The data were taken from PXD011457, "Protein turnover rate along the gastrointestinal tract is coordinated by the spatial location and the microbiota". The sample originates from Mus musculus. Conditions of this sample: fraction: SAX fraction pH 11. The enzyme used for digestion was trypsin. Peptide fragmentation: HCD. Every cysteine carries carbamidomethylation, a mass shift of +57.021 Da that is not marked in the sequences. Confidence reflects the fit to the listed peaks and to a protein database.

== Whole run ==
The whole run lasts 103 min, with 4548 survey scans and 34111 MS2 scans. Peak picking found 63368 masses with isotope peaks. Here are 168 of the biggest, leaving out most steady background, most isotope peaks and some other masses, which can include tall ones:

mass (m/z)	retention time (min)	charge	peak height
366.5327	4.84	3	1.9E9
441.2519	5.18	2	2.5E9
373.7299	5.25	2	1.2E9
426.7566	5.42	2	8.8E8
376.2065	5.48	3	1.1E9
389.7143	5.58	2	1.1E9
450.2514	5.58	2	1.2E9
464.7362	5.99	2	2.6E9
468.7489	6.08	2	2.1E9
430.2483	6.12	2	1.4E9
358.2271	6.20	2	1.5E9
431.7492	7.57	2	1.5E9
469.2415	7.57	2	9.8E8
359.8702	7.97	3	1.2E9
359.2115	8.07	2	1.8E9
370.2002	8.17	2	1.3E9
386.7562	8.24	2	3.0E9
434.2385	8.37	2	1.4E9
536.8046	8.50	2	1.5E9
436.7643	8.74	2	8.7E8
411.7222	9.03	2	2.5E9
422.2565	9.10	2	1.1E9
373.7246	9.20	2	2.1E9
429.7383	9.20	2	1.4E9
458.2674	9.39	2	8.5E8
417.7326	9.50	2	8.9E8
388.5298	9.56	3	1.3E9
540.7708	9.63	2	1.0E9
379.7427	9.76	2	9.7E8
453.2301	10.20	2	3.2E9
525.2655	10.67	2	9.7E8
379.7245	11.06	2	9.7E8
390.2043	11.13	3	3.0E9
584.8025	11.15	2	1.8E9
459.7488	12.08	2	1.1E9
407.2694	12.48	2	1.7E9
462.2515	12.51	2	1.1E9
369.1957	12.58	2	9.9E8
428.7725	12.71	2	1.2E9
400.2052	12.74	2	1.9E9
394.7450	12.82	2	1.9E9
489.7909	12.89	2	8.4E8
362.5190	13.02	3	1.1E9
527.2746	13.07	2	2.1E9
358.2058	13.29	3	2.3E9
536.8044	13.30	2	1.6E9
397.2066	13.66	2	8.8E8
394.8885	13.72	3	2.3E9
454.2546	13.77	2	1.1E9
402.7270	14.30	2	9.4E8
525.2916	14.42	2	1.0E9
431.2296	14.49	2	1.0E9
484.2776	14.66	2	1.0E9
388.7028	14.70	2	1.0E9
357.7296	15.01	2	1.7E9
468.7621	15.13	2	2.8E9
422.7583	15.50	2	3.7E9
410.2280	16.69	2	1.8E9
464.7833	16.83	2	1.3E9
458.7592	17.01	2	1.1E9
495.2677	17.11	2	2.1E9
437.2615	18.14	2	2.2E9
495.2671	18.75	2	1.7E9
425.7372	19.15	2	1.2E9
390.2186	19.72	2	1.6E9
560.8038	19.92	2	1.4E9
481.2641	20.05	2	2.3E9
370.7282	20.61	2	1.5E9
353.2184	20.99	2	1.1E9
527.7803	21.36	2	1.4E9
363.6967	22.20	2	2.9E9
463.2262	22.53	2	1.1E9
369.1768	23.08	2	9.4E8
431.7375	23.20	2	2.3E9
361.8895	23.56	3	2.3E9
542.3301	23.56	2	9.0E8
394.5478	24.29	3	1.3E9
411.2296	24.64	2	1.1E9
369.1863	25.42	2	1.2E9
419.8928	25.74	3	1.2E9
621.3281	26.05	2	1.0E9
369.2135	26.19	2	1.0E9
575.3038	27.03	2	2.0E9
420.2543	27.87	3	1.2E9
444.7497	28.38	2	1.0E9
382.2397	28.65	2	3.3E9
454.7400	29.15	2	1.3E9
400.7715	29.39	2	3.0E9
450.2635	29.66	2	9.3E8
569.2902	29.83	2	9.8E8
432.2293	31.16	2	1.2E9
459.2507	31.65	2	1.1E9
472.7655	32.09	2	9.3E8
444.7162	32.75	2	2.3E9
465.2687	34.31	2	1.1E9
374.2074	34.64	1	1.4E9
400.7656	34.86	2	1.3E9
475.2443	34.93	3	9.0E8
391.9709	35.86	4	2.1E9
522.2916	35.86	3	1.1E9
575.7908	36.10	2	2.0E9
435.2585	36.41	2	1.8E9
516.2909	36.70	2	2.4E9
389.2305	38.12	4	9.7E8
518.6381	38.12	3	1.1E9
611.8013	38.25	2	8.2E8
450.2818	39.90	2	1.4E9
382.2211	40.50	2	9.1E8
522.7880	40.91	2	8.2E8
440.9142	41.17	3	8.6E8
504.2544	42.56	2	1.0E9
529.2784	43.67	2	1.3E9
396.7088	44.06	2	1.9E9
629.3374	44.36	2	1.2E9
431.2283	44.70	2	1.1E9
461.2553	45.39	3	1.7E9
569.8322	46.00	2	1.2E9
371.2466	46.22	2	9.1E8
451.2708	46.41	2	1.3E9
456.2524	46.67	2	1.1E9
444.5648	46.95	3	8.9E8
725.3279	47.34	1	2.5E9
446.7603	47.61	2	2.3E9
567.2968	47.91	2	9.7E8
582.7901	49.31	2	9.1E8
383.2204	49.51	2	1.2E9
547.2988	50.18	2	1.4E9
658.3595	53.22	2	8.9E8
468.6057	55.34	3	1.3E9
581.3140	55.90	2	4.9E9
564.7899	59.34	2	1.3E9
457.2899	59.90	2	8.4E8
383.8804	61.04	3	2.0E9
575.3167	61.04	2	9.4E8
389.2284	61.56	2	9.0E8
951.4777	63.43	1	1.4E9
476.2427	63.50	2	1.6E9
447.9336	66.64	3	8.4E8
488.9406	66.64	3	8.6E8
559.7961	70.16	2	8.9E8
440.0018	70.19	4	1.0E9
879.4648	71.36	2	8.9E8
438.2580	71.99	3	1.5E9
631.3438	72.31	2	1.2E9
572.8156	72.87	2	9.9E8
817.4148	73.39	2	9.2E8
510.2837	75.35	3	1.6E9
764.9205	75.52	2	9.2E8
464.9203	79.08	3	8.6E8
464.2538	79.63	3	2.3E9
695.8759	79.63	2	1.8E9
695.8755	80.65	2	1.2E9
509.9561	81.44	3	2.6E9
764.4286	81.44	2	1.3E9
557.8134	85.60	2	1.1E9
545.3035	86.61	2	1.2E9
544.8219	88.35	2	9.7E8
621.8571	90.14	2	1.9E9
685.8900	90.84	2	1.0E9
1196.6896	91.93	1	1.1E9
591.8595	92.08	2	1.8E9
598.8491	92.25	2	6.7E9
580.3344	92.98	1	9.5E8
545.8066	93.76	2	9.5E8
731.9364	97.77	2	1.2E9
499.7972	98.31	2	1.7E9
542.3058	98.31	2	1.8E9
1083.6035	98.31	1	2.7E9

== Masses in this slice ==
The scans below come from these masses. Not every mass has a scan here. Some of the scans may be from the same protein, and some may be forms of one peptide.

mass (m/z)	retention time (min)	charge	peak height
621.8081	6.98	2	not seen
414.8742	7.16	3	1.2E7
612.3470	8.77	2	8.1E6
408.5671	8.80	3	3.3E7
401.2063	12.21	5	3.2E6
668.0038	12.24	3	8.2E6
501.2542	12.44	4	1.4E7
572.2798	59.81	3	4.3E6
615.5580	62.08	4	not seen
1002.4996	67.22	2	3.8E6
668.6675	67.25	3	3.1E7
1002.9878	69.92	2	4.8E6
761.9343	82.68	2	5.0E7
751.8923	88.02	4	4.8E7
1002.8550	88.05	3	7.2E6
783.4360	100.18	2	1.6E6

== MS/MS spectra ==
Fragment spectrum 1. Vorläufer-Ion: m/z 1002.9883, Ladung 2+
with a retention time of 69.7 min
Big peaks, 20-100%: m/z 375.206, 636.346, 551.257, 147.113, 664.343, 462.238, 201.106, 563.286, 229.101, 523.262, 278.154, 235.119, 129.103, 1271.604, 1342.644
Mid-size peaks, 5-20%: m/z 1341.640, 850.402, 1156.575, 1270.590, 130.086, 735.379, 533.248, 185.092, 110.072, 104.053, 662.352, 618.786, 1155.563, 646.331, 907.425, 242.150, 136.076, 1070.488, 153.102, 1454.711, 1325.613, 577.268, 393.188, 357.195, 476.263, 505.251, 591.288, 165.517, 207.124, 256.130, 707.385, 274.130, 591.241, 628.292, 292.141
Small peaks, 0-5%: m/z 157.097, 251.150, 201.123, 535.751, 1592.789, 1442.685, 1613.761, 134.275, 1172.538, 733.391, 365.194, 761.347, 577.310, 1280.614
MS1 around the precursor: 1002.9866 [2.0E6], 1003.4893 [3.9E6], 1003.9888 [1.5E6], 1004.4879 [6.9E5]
Top hit: ASTGPHLAN[+0.9840]GYTTAVTSPMK (0.99)
Peak assignments:
147.113  y1+
278.154  y2+
375.206  y3+
462.238  y4+
563.286  y5+
662.352  y6+
733.391  y7+
1155.563  y11+
1270.590  y12+
1341.640  y13+
1454.711  y14+
551.257  b6+
664.343  b7+
735.379  b8+
850.402  b9+
907.425  b10+
1070.488  b11+
535.751  b11++
1442.685  b15+
129.103  y1-H2O+
130.086  y1-NH3+
357.195  y3-H2O+
533.248  b6-H2O+
646.331  b7-H2O+
577.268  b12-H2O++
628.292  b13-NH3++
1325.613  b14-H2O+
1613.761  b17-NH3+
523.262  a6+
636.346  a7+
707.385  a8+
157.097  internal SP-CO
185.092  internal SP
201.106  internal PM-CO
201.123  internal VT
207.124  internal PH-CO
229.101  internal PM
235.119  internal PH
251.150  internal HL
256.130  internal TGP
292.141  internal GPH
393.188  internal TGPH
591.288  internal PHLAN[+0.9840]G
104.053  Imm-M
110.072  Imm-H
136.076  Imm-Y
1271.604  y12+ isotope
1342.644  y13+ isotope

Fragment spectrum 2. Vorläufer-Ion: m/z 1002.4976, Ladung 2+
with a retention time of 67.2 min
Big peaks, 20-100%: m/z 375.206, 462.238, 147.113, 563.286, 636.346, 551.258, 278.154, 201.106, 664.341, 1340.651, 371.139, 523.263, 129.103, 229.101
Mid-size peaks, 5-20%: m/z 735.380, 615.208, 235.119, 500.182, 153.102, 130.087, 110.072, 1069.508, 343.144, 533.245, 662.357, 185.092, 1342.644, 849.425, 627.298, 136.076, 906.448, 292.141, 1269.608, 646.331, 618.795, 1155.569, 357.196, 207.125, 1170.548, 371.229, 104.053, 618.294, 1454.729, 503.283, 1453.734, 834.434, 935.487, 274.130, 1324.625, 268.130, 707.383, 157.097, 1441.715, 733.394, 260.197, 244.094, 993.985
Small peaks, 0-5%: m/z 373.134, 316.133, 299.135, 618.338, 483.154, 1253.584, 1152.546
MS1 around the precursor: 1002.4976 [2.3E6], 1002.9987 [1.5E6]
Relative to scan 1, this peptide measures about 0.98 Da lighter. Recurring here: that scan's y1+, y2+, y3+, y4+, y5+, y6+, y7+ and y11+. Moved by the same mass: scan 1's b9+ to 849.425, b10+ to 906.448, b11+ to 1069.508, b15+ to 1441.715, y12+ to 1269.608.
Top hit: ASTGPHLANGYTTAVTSPMK (0.99)
Peak assignments:
147.113  y1+
278.154  y2+
375.206  y3+
462.238  y4+
563.286  y5+
662.357  y6+
733.394  y7+
834.434  y8+
935.487  y9+
1155.569  y11+
1269.608  y12+
1340.651  y13+
1453.734  y14+
551.258  b6+
664.341  b7+
735.380  b8+
849.425  b9+
906.448  b10+
1069.508  b11+
1170.548  b12+
1342.644  b14+
1441.715  b15+
129.103  y1-H2O+
130.087  y1-NH3+
357.196  y3-H2O+
299.135  b4-H2O+
533.245  b6-H2O+
646.331  b7-H2O+
1152.546  b12-H2O+
1253.584  b13-H2O+
627.298  b13-H2O++
1324.625  b14-H2O+
523.263  a6+
636.346  a7+
707.383  a8+
993.985  p-NH3++
157.097  internal SP-CO
185.092  internal SP
201.106  internal PM-CO
207.125  internal PH-CO
229.101  internal PM
235.119  internal PH
292.141  internal GPH
316.133  internal SPM
104.053  Imm-M
110.072  Imm-H
136.076  Imm-Y
1454.729  y14+ isotope

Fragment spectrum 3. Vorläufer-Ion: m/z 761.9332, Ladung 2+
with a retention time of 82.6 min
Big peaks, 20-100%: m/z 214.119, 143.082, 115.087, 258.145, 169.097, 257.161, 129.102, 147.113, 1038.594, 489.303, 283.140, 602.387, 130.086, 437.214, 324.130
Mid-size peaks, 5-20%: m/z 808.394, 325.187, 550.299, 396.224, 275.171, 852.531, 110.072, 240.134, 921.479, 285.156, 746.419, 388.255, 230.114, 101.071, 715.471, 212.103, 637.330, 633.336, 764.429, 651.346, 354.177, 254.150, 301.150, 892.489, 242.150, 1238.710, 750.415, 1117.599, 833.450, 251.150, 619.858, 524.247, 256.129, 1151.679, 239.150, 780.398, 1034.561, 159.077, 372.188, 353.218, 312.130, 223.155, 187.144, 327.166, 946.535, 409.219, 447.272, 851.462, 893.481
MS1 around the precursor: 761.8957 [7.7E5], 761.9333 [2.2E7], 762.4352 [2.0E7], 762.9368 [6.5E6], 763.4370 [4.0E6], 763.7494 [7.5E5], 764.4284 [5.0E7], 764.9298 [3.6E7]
Top hit: AAAASLGEHILTLQK (0.99)
Peak assignments:
147.113  y1+
275.171  y2+
388.255  y3+
489.303  y4+
602.387  y5+
715.471  y6+
852.531  y7+
1038.594  y9+
1151.679  y10+
1238.710  y11+
619.858  y11++
143.082  b2+
214.119  b3+
285.156  b4+
372.188  b5+
808.394  b9+
921.479  b10+
1034.561  b11+
129.102  y1-H2O+
130.086  y1-NH3+
257.161  y2-H2O+
258.145  y2-NH3+
354.177  b5-H2O+
1117.599  b12-H2O+
115.087  a2+
780.398  a9+
893.481  a10+
159.077  internal AS
212.103  internal AAS-H2O
223.155  internal HI-CO
230.114  internal AAS
242.150  internal LQ
251.150  internal HI
301.150  internal AAAS
324.130  internal GEH
437.214  internal LGEH
101.071  Imm-Q
110.072  Imm-H

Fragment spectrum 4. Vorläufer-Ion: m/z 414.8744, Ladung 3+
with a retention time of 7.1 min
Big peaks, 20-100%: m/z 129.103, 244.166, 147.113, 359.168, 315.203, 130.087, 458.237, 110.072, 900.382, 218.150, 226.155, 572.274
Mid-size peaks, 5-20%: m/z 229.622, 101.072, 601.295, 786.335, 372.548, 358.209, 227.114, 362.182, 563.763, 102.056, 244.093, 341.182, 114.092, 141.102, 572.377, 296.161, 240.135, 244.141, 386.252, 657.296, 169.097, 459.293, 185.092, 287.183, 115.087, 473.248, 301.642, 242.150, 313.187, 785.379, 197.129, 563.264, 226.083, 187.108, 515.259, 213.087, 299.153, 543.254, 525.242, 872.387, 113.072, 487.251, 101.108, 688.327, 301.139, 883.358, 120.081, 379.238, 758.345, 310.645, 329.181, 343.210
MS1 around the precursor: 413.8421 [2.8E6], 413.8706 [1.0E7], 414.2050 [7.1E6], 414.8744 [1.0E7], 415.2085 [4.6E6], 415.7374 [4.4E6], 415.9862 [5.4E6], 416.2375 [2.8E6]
Top hit: VSRDPSNENPK (0.99)
Peak assignments:
147.113  y1+
244.166  y2+
358.209  y3+
487.251  y4+
601.295  y5+
688.327  y6+
785.379  y7+
572.274  y10++
187.108  b2+
343.210  b3+
458.237  b4+
229.622  b4++
129.103  y1-H2O+
130.087  y1-NH3+
226.155  y2-H2O+
341.182  y3-NH3+
563.264  y10-H2O++
563.763  y10-NH3++
169.097  b2-H2O+
359.168  internal SRD
101.108  Imm-K
102.056  Imm-E

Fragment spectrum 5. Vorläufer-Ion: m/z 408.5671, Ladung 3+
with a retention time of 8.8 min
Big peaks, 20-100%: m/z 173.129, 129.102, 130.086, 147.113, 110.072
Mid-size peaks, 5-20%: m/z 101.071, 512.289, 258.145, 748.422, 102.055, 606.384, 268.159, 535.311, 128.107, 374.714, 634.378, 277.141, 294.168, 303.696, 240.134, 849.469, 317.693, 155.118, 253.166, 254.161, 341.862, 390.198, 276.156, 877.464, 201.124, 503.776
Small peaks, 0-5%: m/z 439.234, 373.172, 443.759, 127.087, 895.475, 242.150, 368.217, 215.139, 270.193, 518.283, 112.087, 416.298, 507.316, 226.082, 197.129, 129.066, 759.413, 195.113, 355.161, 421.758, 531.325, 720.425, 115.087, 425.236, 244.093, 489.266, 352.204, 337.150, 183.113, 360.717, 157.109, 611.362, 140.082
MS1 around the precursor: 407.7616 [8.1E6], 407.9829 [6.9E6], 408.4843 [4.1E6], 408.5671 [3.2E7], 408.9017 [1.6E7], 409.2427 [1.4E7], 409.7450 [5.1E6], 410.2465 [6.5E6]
Top hit: TVHRIQVNEK (0.99)
Peak assignments:
147.113  y1+
276.156  y2+
390.198  y3+
489.266  y4+
443.759  y7++
512.289  y8++
341.862  y8+++
201.124  b2+
368.217  b6++
129.102  y1-H2O+
130.086  y1-NH3+
258.145  y2-H2O+
373.172  y3-NH3+
503.776  y8-NH3++
183.113  b2-H2O+
173.129  a2+
226.082  internal NE-H2O
242.150  internal IQ
244.093  internal NE
270.193  internal RI
294.168  internal HR
535.311  internal HRIQ
101.071  Imm-Q
102.055  Imm-E
110.072  Imm-H
112.087  Imm-R-NH3

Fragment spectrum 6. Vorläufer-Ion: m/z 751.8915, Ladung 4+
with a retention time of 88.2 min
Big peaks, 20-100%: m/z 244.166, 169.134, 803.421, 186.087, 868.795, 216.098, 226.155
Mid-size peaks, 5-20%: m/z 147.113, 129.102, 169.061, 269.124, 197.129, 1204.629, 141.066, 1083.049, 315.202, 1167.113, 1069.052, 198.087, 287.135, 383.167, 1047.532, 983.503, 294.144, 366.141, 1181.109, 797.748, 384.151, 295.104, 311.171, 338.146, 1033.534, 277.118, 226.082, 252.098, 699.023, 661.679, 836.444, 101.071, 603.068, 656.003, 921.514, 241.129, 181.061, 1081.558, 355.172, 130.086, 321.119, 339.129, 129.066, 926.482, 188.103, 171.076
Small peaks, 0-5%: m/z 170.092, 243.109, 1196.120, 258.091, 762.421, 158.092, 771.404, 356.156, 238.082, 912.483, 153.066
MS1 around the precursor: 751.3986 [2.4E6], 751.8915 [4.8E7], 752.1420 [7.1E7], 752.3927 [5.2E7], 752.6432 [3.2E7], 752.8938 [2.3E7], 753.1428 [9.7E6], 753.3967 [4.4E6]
Top hit: ANTNPVPCGLTARETFPRTPPGINQAPK (0.90)
Peak assignments:
147.113  y1+
244.166  y2+
315.202  y3+
921.514  y9+
762.421  y14++
1204.629  y22++
803.421  y22+++
836.444  y23+++
868.795  y24+++
186.087  b2+
287.135  b3+
129.102  y1-H2O+
130.086  y1-NH3+
226.155  y2-H2O+
1196.120  y22-NH3++
169.061  b2-NH3+
269.124  b3-H2O+
383.167  b4-H2O+
384.151  b4-NH3+
158.092  a2+
169.134  internal PV-CO
188.103  internal NT-CO
197.129  internal PV
198.087  internal NT-H2O
216.098  internal NT
243.109  internal NQ
258.091  internal PC
311.171  internal NPV
101.071  Imm-Q

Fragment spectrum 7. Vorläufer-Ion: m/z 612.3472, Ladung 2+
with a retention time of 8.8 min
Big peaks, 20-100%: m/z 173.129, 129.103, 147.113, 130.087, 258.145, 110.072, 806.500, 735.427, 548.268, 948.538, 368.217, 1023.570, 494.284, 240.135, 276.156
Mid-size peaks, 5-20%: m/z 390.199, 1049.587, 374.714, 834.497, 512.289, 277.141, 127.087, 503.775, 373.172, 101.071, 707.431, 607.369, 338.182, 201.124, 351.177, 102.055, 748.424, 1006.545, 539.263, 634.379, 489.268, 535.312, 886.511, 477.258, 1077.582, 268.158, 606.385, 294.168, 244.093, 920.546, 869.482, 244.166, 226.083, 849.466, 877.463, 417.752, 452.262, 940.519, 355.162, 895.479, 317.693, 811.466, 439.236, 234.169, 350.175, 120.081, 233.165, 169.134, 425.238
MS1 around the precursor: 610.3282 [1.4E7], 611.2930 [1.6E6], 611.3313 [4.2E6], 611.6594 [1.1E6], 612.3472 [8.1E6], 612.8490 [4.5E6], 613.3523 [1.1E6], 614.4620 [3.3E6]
The same neutral mass as scan 5, at another charge and at about the same time. The peaks in common include scan 5's b2+, b6++, y1+, y2+, y3+, y4+ and y8++.
Top hit: TVHRIQVNEK (0.99)
Peak assignments:
147.113  y1+
276.156  y2+
390.199  y3+
489.268  y4+
886.511  y7+
1023.570  y8+
512.289  y8++
201.124  b2+
338.182  b3+
494.284  b4+
607.369  b5+
735.427  b6+
368.217  b6++
834.497  b7+
417.752  b7++
948.538  b8+
1077.582  b9+
129.103  y1-H2O+
130.087  y1-NH3+
258.145  y2-H2O+
373.172  y3-NH3+
869.482  y7-NH3+
1006.545  y8-NH3+
503.775  y8-NH3++
477.258  b4-NH3+
173.129  a2+
707.431  a6+
806.500  a7+
920.546  a8+
1049.587  a9+
226.083  internal NE-H2O
244.093  internal NE
294.168  internal HR
535.312  internal HRIQ
101.071  Imm-Q
102.055  Imm-E
110.072  Imm-H

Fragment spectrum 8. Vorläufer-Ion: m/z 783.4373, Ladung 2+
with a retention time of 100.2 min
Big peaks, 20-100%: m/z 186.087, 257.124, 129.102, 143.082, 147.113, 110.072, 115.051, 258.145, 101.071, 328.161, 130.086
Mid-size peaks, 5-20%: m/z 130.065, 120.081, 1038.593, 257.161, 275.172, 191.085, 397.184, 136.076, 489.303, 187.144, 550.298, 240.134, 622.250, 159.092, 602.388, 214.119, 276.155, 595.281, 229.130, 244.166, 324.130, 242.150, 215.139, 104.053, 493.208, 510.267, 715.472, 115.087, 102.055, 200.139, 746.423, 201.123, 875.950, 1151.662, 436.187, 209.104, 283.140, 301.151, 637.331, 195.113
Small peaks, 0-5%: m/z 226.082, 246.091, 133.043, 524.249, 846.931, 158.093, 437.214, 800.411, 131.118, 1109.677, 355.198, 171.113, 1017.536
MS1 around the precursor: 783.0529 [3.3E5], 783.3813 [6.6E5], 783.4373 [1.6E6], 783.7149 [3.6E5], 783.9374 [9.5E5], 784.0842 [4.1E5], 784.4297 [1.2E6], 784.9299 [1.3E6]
Relative to scan 3, the neutral mass is about 43.01 Da heavier. Recurring here: that scan's y1+, y2+, y4+, y5+, y6+ and y9+. Shifted by that mass: scan 3's b2+ to 186.087, b3+ to 257.124, b4+ to 328.161.
Top hit: [+43.0058]-AAAASLGEHILTLQK (0.90)
Peak assignments:
147.113  y1+
275.172  y2+
489.303  y4+
602.388  y5+
715.472  y6+
1038.593  y9+
115.051  b1+
186.087  b2+
257.124  b3+
328.161  b4+
129.102  y1-H2O+
130.086  y1-NH3+
257.161  y2-H2O+
258.145  y2-NH3+
397.184  b5-H2O+
510.267  b6-H2O+
158.093  a2+
229.130  a3+
115.087  internal AA-CO
143.082  internal AA
171.113  internal LG
187.144  internal LT-CO
201.123  internal SL
214.119  internal AAA
215.139  internal LT
242.150  internal LQ
301.151  internal AAAS
324.130  internal GEH
437.214  internal LGEH
101.071  Imm-Q
102.055  Imm-E
110.072  Imm-H

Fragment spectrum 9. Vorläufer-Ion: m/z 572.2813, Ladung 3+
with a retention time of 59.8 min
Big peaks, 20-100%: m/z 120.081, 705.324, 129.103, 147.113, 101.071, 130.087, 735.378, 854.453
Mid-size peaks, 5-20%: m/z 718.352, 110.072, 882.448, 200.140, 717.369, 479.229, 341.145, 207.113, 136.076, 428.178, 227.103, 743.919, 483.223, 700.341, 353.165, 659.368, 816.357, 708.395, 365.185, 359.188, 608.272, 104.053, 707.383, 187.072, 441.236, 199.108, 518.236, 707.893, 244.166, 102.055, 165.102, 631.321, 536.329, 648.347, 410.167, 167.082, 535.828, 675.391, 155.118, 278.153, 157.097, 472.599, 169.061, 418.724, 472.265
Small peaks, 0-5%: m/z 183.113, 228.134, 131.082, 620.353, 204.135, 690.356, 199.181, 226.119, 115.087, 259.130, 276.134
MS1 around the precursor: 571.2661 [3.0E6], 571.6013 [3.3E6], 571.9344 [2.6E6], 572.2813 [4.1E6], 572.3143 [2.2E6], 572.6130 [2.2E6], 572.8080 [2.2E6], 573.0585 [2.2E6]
Top hit: QYRSLSFQPENSMK (0.99)
Peak assignments:
147.113  y1+
278.153  y2+
365.185  y3+
479.229  y4+
608.272  y5+
705.324  y6+
353.165  y6++
648.347  b5+
735.378  b6+
882.448  b7+
129.103  y1-H2O+
130.087  y1-NH3+
816.357  y7-NH3+
518.236  b4-NH3+
259.130  b4-H2O++
631.321  b5-NH3+
717.369  b6-H2O+
718.352  b6-NH3+
359.188  b6-H2O++
101.071  a1+
620.353  a5+
707.383  a6+
854.453  a7+
199.108  internal PE-CO
226.119  internal QP
227.103  internal PE
276.134  internal FQ
341.145  internal PEN
428.178  internal PENS
102.055  Imm-E
104.053  Imm-M
120.081  Imm-F
136.076  Imm-Y

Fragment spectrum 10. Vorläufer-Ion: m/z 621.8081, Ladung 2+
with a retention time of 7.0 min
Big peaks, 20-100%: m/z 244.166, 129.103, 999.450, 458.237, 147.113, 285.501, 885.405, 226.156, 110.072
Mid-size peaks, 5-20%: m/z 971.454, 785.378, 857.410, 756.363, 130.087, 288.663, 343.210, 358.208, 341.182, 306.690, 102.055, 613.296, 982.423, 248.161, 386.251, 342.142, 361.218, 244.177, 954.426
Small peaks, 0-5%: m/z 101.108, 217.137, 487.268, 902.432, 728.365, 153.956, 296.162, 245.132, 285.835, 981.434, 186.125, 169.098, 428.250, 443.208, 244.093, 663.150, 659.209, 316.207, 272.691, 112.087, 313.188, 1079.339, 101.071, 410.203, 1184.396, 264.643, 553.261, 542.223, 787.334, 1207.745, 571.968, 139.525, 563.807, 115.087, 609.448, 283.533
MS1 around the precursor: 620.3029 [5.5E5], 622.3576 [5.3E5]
The same neutral mass as scan 4, in a different charge state and at about the same time. Shared peaks include scan 4's b3+, b4+, y1+, y2+, y3+ and y7+.
Top hit: VSRDPSNENPK (0.99)
Peak assignments:
147.113  y1+
244.166  y2+
358.208  y3+
785.378  y7+
343.210  b3+
458.237  b4+
756.363  b7+
885.405  b8+
443.208  b8++
999.450  b9+
129.103  y1-H2O+
130.087  y1-NH3+
226.156  y2-H2O+
341.182  y3-NH3+
169.098  b2-H2O+
981.434  b9-H2O+
982.423  b9-NH3+
728.365  a7+
857.410  a8+
971.454  a9+
613.296  p-NH3++
244.093  internal NE
542.223  internal PSNEN
101.108  Imm-K
102.055  Imm-E
112.087  Imm-R-NH3

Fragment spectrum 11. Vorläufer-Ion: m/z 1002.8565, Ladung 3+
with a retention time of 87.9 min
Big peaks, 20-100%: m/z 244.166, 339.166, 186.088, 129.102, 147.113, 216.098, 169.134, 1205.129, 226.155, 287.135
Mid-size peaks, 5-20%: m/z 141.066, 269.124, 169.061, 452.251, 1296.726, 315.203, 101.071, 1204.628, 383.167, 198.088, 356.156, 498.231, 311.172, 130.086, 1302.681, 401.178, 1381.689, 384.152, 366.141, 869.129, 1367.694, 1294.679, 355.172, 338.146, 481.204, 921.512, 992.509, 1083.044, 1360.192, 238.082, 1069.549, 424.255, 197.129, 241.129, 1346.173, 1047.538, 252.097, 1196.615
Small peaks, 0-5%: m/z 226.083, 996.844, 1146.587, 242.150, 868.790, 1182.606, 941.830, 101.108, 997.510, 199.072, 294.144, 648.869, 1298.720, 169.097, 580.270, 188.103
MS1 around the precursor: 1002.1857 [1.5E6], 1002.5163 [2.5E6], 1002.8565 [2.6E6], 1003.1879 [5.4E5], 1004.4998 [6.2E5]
Top hit: ANTNPVPCGLTARETFPRTPPGINQAPK with an M+2 precursor (0.90)
Peak assignments:
147.113  y1+
244.166  y2+
315.203  y3+
921.512  y9+
1204.628  y22++
1302.681  y24++
186.088  b2+
287.135  b3+
401.178  b4+
498.231  b5+
129.102  y1-H2O+
130.086  y1-NH3+
226.155  y2-H2O+
169.061  b2-NH3+
269.124  b3-H2O+
383.167  b4-H2O+
384.152  b4-NH3+
481.204  b5-NH3+
580.270  b6-NH3+
169.097  internal AP
169.134  internal PV-CO
188.103  internal NT-CO
197.129  internal PV
198.088  internal NT-H2O
216.098  internal NT
311.172  internal NPV
101.071  Imm-Q
101.108  Imm-K
1205.129  y22++ isotope

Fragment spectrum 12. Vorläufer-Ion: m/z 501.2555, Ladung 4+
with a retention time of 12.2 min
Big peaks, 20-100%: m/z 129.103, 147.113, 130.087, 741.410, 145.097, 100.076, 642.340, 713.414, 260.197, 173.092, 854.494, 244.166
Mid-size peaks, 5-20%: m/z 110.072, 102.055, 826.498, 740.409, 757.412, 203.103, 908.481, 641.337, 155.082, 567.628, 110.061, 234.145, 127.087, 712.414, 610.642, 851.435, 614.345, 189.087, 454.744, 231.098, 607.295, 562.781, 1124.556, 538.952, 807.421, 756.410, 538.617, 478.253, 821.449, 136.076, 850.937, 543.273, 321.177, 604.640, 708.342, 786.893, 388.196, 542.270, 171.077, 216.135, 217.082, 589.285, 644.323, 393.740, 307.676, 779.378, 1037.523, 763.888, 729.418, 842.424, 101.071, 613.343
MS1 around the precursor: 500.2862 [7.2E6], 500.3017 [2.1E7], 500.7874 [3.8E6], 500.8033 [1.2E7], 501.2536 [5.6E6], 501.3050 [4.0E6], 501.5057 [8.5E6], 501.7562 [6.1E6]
Top hit: ATESPRHVSESSGRSLSSK (0.99)
Peak assignments:
147.113  y1+
234.145  y2+
321.177  y3+
821.449  y8+
908.481  y9+
454.744  y9++
1037.523  y10+
1124.556  y11+
562.781  y11++
807.421  y15++
538.617  y15+++
850.937  y16++
567.628  y16+++
610.642  y17+++
644.323  y18+++
173.092  b2+
779.378  b7+
129.103  y1-H2O+
130.087  y1-NH3+
216.135  y2-H2O+
842.424  y16-NH3++
155.082  b2-H2O+
145.097  a2+
388.196  internal SSGR
478.253  internal SPRH
102.055  Imm-E
110.072  Imm-H
538.952  y15+++ isotope
851.435  y16++ isotope

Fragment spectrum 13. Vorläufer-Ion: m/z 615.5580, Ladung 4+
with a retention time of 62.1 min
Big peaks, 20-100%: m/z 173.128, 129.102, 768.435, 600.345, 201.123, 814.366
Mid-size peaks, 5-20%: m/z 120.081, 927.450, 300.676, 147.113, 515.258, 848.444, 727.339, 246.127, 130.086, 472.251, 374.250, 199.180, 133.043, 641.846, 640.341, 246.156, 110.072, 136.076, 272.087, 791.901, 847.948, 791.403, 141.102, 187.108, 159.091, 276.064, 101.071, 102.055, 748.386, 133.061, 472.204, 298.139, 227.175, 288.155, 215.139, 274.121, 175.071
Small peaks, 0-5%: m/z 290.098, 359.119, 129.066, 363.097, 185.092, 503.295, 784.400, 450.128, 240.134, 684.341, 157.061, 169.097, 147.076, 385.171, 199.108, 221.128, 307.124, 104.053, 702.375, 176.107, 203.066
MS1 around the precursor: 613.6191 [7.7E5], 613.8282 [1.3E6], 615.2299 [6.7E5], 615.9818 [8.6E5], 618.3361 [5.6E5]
Top hit: SLSSDCILSPDARATDPAPEARK with an M+2 precursor (0.90)
Peak assignments:
147.113  y1+
374.250  y3+
503.295  y4+
600.345  y5+
300.676  y5++
768.435  y7+
641.846  y12++
791.403  y15++
847.948  y16++
201.123  b2+
288.155  b3+
129.102  y1-H2O+
130.086  y1-NH3+
472.204  b5-H2O+
173.128  a2+
141.102  internal PA-CO
147.076  internal SS-CO
157.061  internal SS-H2O
169.097  internal PA
175.071  internal SS
185.092  internal SP
199.180  internal IL-CO
203.066  internal SD
227.175  internal IL
246.127  internal CI-CO
272.087  internal SSD-H2O
274.121  internal CI
276.064  internal DC
290.098  internal SSD
298.139  internal APE
363.097  internal SDC
385.171  internal ATDP
450.128  internal SSDC
102.055  Imm-E
133.043  Imm-C(cam)
791.901  y15++ isotope
848.444  y16++ isotope

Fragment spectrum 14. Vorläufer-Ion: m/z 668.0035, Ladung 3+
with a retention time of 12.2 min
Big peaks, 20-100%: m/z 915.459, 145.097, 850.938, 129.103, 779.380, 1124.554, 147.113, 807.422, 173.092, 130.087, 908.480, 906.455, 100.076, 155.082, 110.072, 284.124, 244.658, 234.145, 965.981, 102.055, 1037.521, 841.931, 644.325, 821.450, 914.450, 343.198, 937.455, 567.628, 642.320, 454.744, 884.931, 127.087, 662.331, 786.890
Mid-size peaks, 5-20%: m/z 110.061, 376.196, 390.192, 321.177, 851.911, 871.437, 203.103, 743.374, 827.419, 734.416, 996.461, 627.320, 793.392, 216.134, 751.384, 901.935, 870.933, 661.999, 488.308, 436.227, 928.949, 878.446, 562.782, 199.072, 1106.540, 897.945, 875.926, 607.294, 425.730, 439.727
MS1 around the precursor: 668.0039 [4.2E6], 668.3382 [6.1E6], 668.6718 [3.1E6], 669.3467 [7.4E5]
Same neutral mass as scan 12, at another charge and at about the same time. Shared peaks include that scan's y9++, y10+, y11+, y11++, y15++, y16++, y16+++ and y18+++.
Top hit: ATESPRHVSESSGRSLSSK (0.99)
Peak assignments:
147.113  y1+
234.145  y2+
321.177  y3+
734.416  y7+
821.450  y8+
908.480  y9+
454.744  y9++
1037.521  y10+
1124.554  y11+
562.782  y11++
807.422  y15++
850.938  y16++
567.628  y16+++
915.459  y17++
965.981  y18++
644.325  y18+++
173.092  b2+
642.320  b6+
779.380  b7+
390.192  b7++
878.446  b8+
439.727  b8++
884.931  b17++
129.103  y1-H2O+
130.087  y1-NH3+
216.134  y2-H2O+
1106.540  y11-H2O+
841.931  y16-H2O++
906.455  y17-H2O++
155.082  b2-H2O+
284.124  b3-H2O+
875.926  b17-H2O++
145.097  a2+
751.384  a7+
661.999  p-H2O+++
662.331  p-NH3+++
102.055  Imm-E
110.072  Imm-H

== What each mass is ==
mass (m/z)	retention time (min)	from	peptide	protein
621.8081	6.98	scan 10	VSRDPSNENPK	Rigi
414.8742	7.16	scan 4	VSRDPSNENPK	Rigi
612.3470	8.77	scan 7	TVHRIQVNEK	Rigi
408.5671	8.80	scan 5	TVHRIQVNEK	Rigi
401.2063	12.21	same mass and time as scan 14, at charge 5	ATESPRHVSESSGRSLSSK	Misp
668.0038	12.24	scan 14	ATESPRHVSESSGRSLSSK	Misp
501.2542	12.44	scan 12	ATESPRHVSESSGRSLSSK	Misp
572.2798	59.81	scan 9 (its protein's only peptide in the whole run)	QYRSLSFQPENSMK	Vdr (rests on one peptide)
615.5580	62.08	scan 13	SLSSDCILSPDARATDPAPEARK with an M+2 precursor	Misp
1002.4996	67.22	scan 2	ASTGPHLANGYTTAVTSPMK	Misp
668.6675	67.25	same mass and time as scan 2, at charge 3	ASTGPHLANGYTTAVTSPMK	Misp
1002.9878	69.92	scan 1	ASTGPHLAN[+0.9840]GYTTAVTSPMK	Misp
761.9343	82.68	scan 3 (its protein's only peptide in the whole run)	AAAASLGEHILTLQK	Naaladl1 (rests on one peptide)
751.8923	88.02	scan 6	ANTNPVPCGLTARETFPRTPPGINQAPK	Misp
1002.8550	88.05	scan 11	ANTNPVPCGLTARETFPRTPPGINQAPK with an M+2 precursor	Misp
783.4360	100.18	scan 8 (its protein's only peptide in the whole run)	[+43.0058]-AAAASLGEHILTLQK	Naaladl1 (rests on one peptide)

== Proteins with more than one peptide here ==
- Scans 1, 2, 6, 11, 12, 13 and 14: 4 peptides of Mitotic interactor and substrate of PLK1 (Misp, Q9D279). These scans cover residues 176-223, 362-384 and 431-449 of its 648 residues.
- Scans 4, 5, 7 and 10: 2 peptides of Antiviral innate immune response receptor RIG-I (Rigi, Q6Q899). These scans cover residues 601-611 and 780-789 of its 926 residues.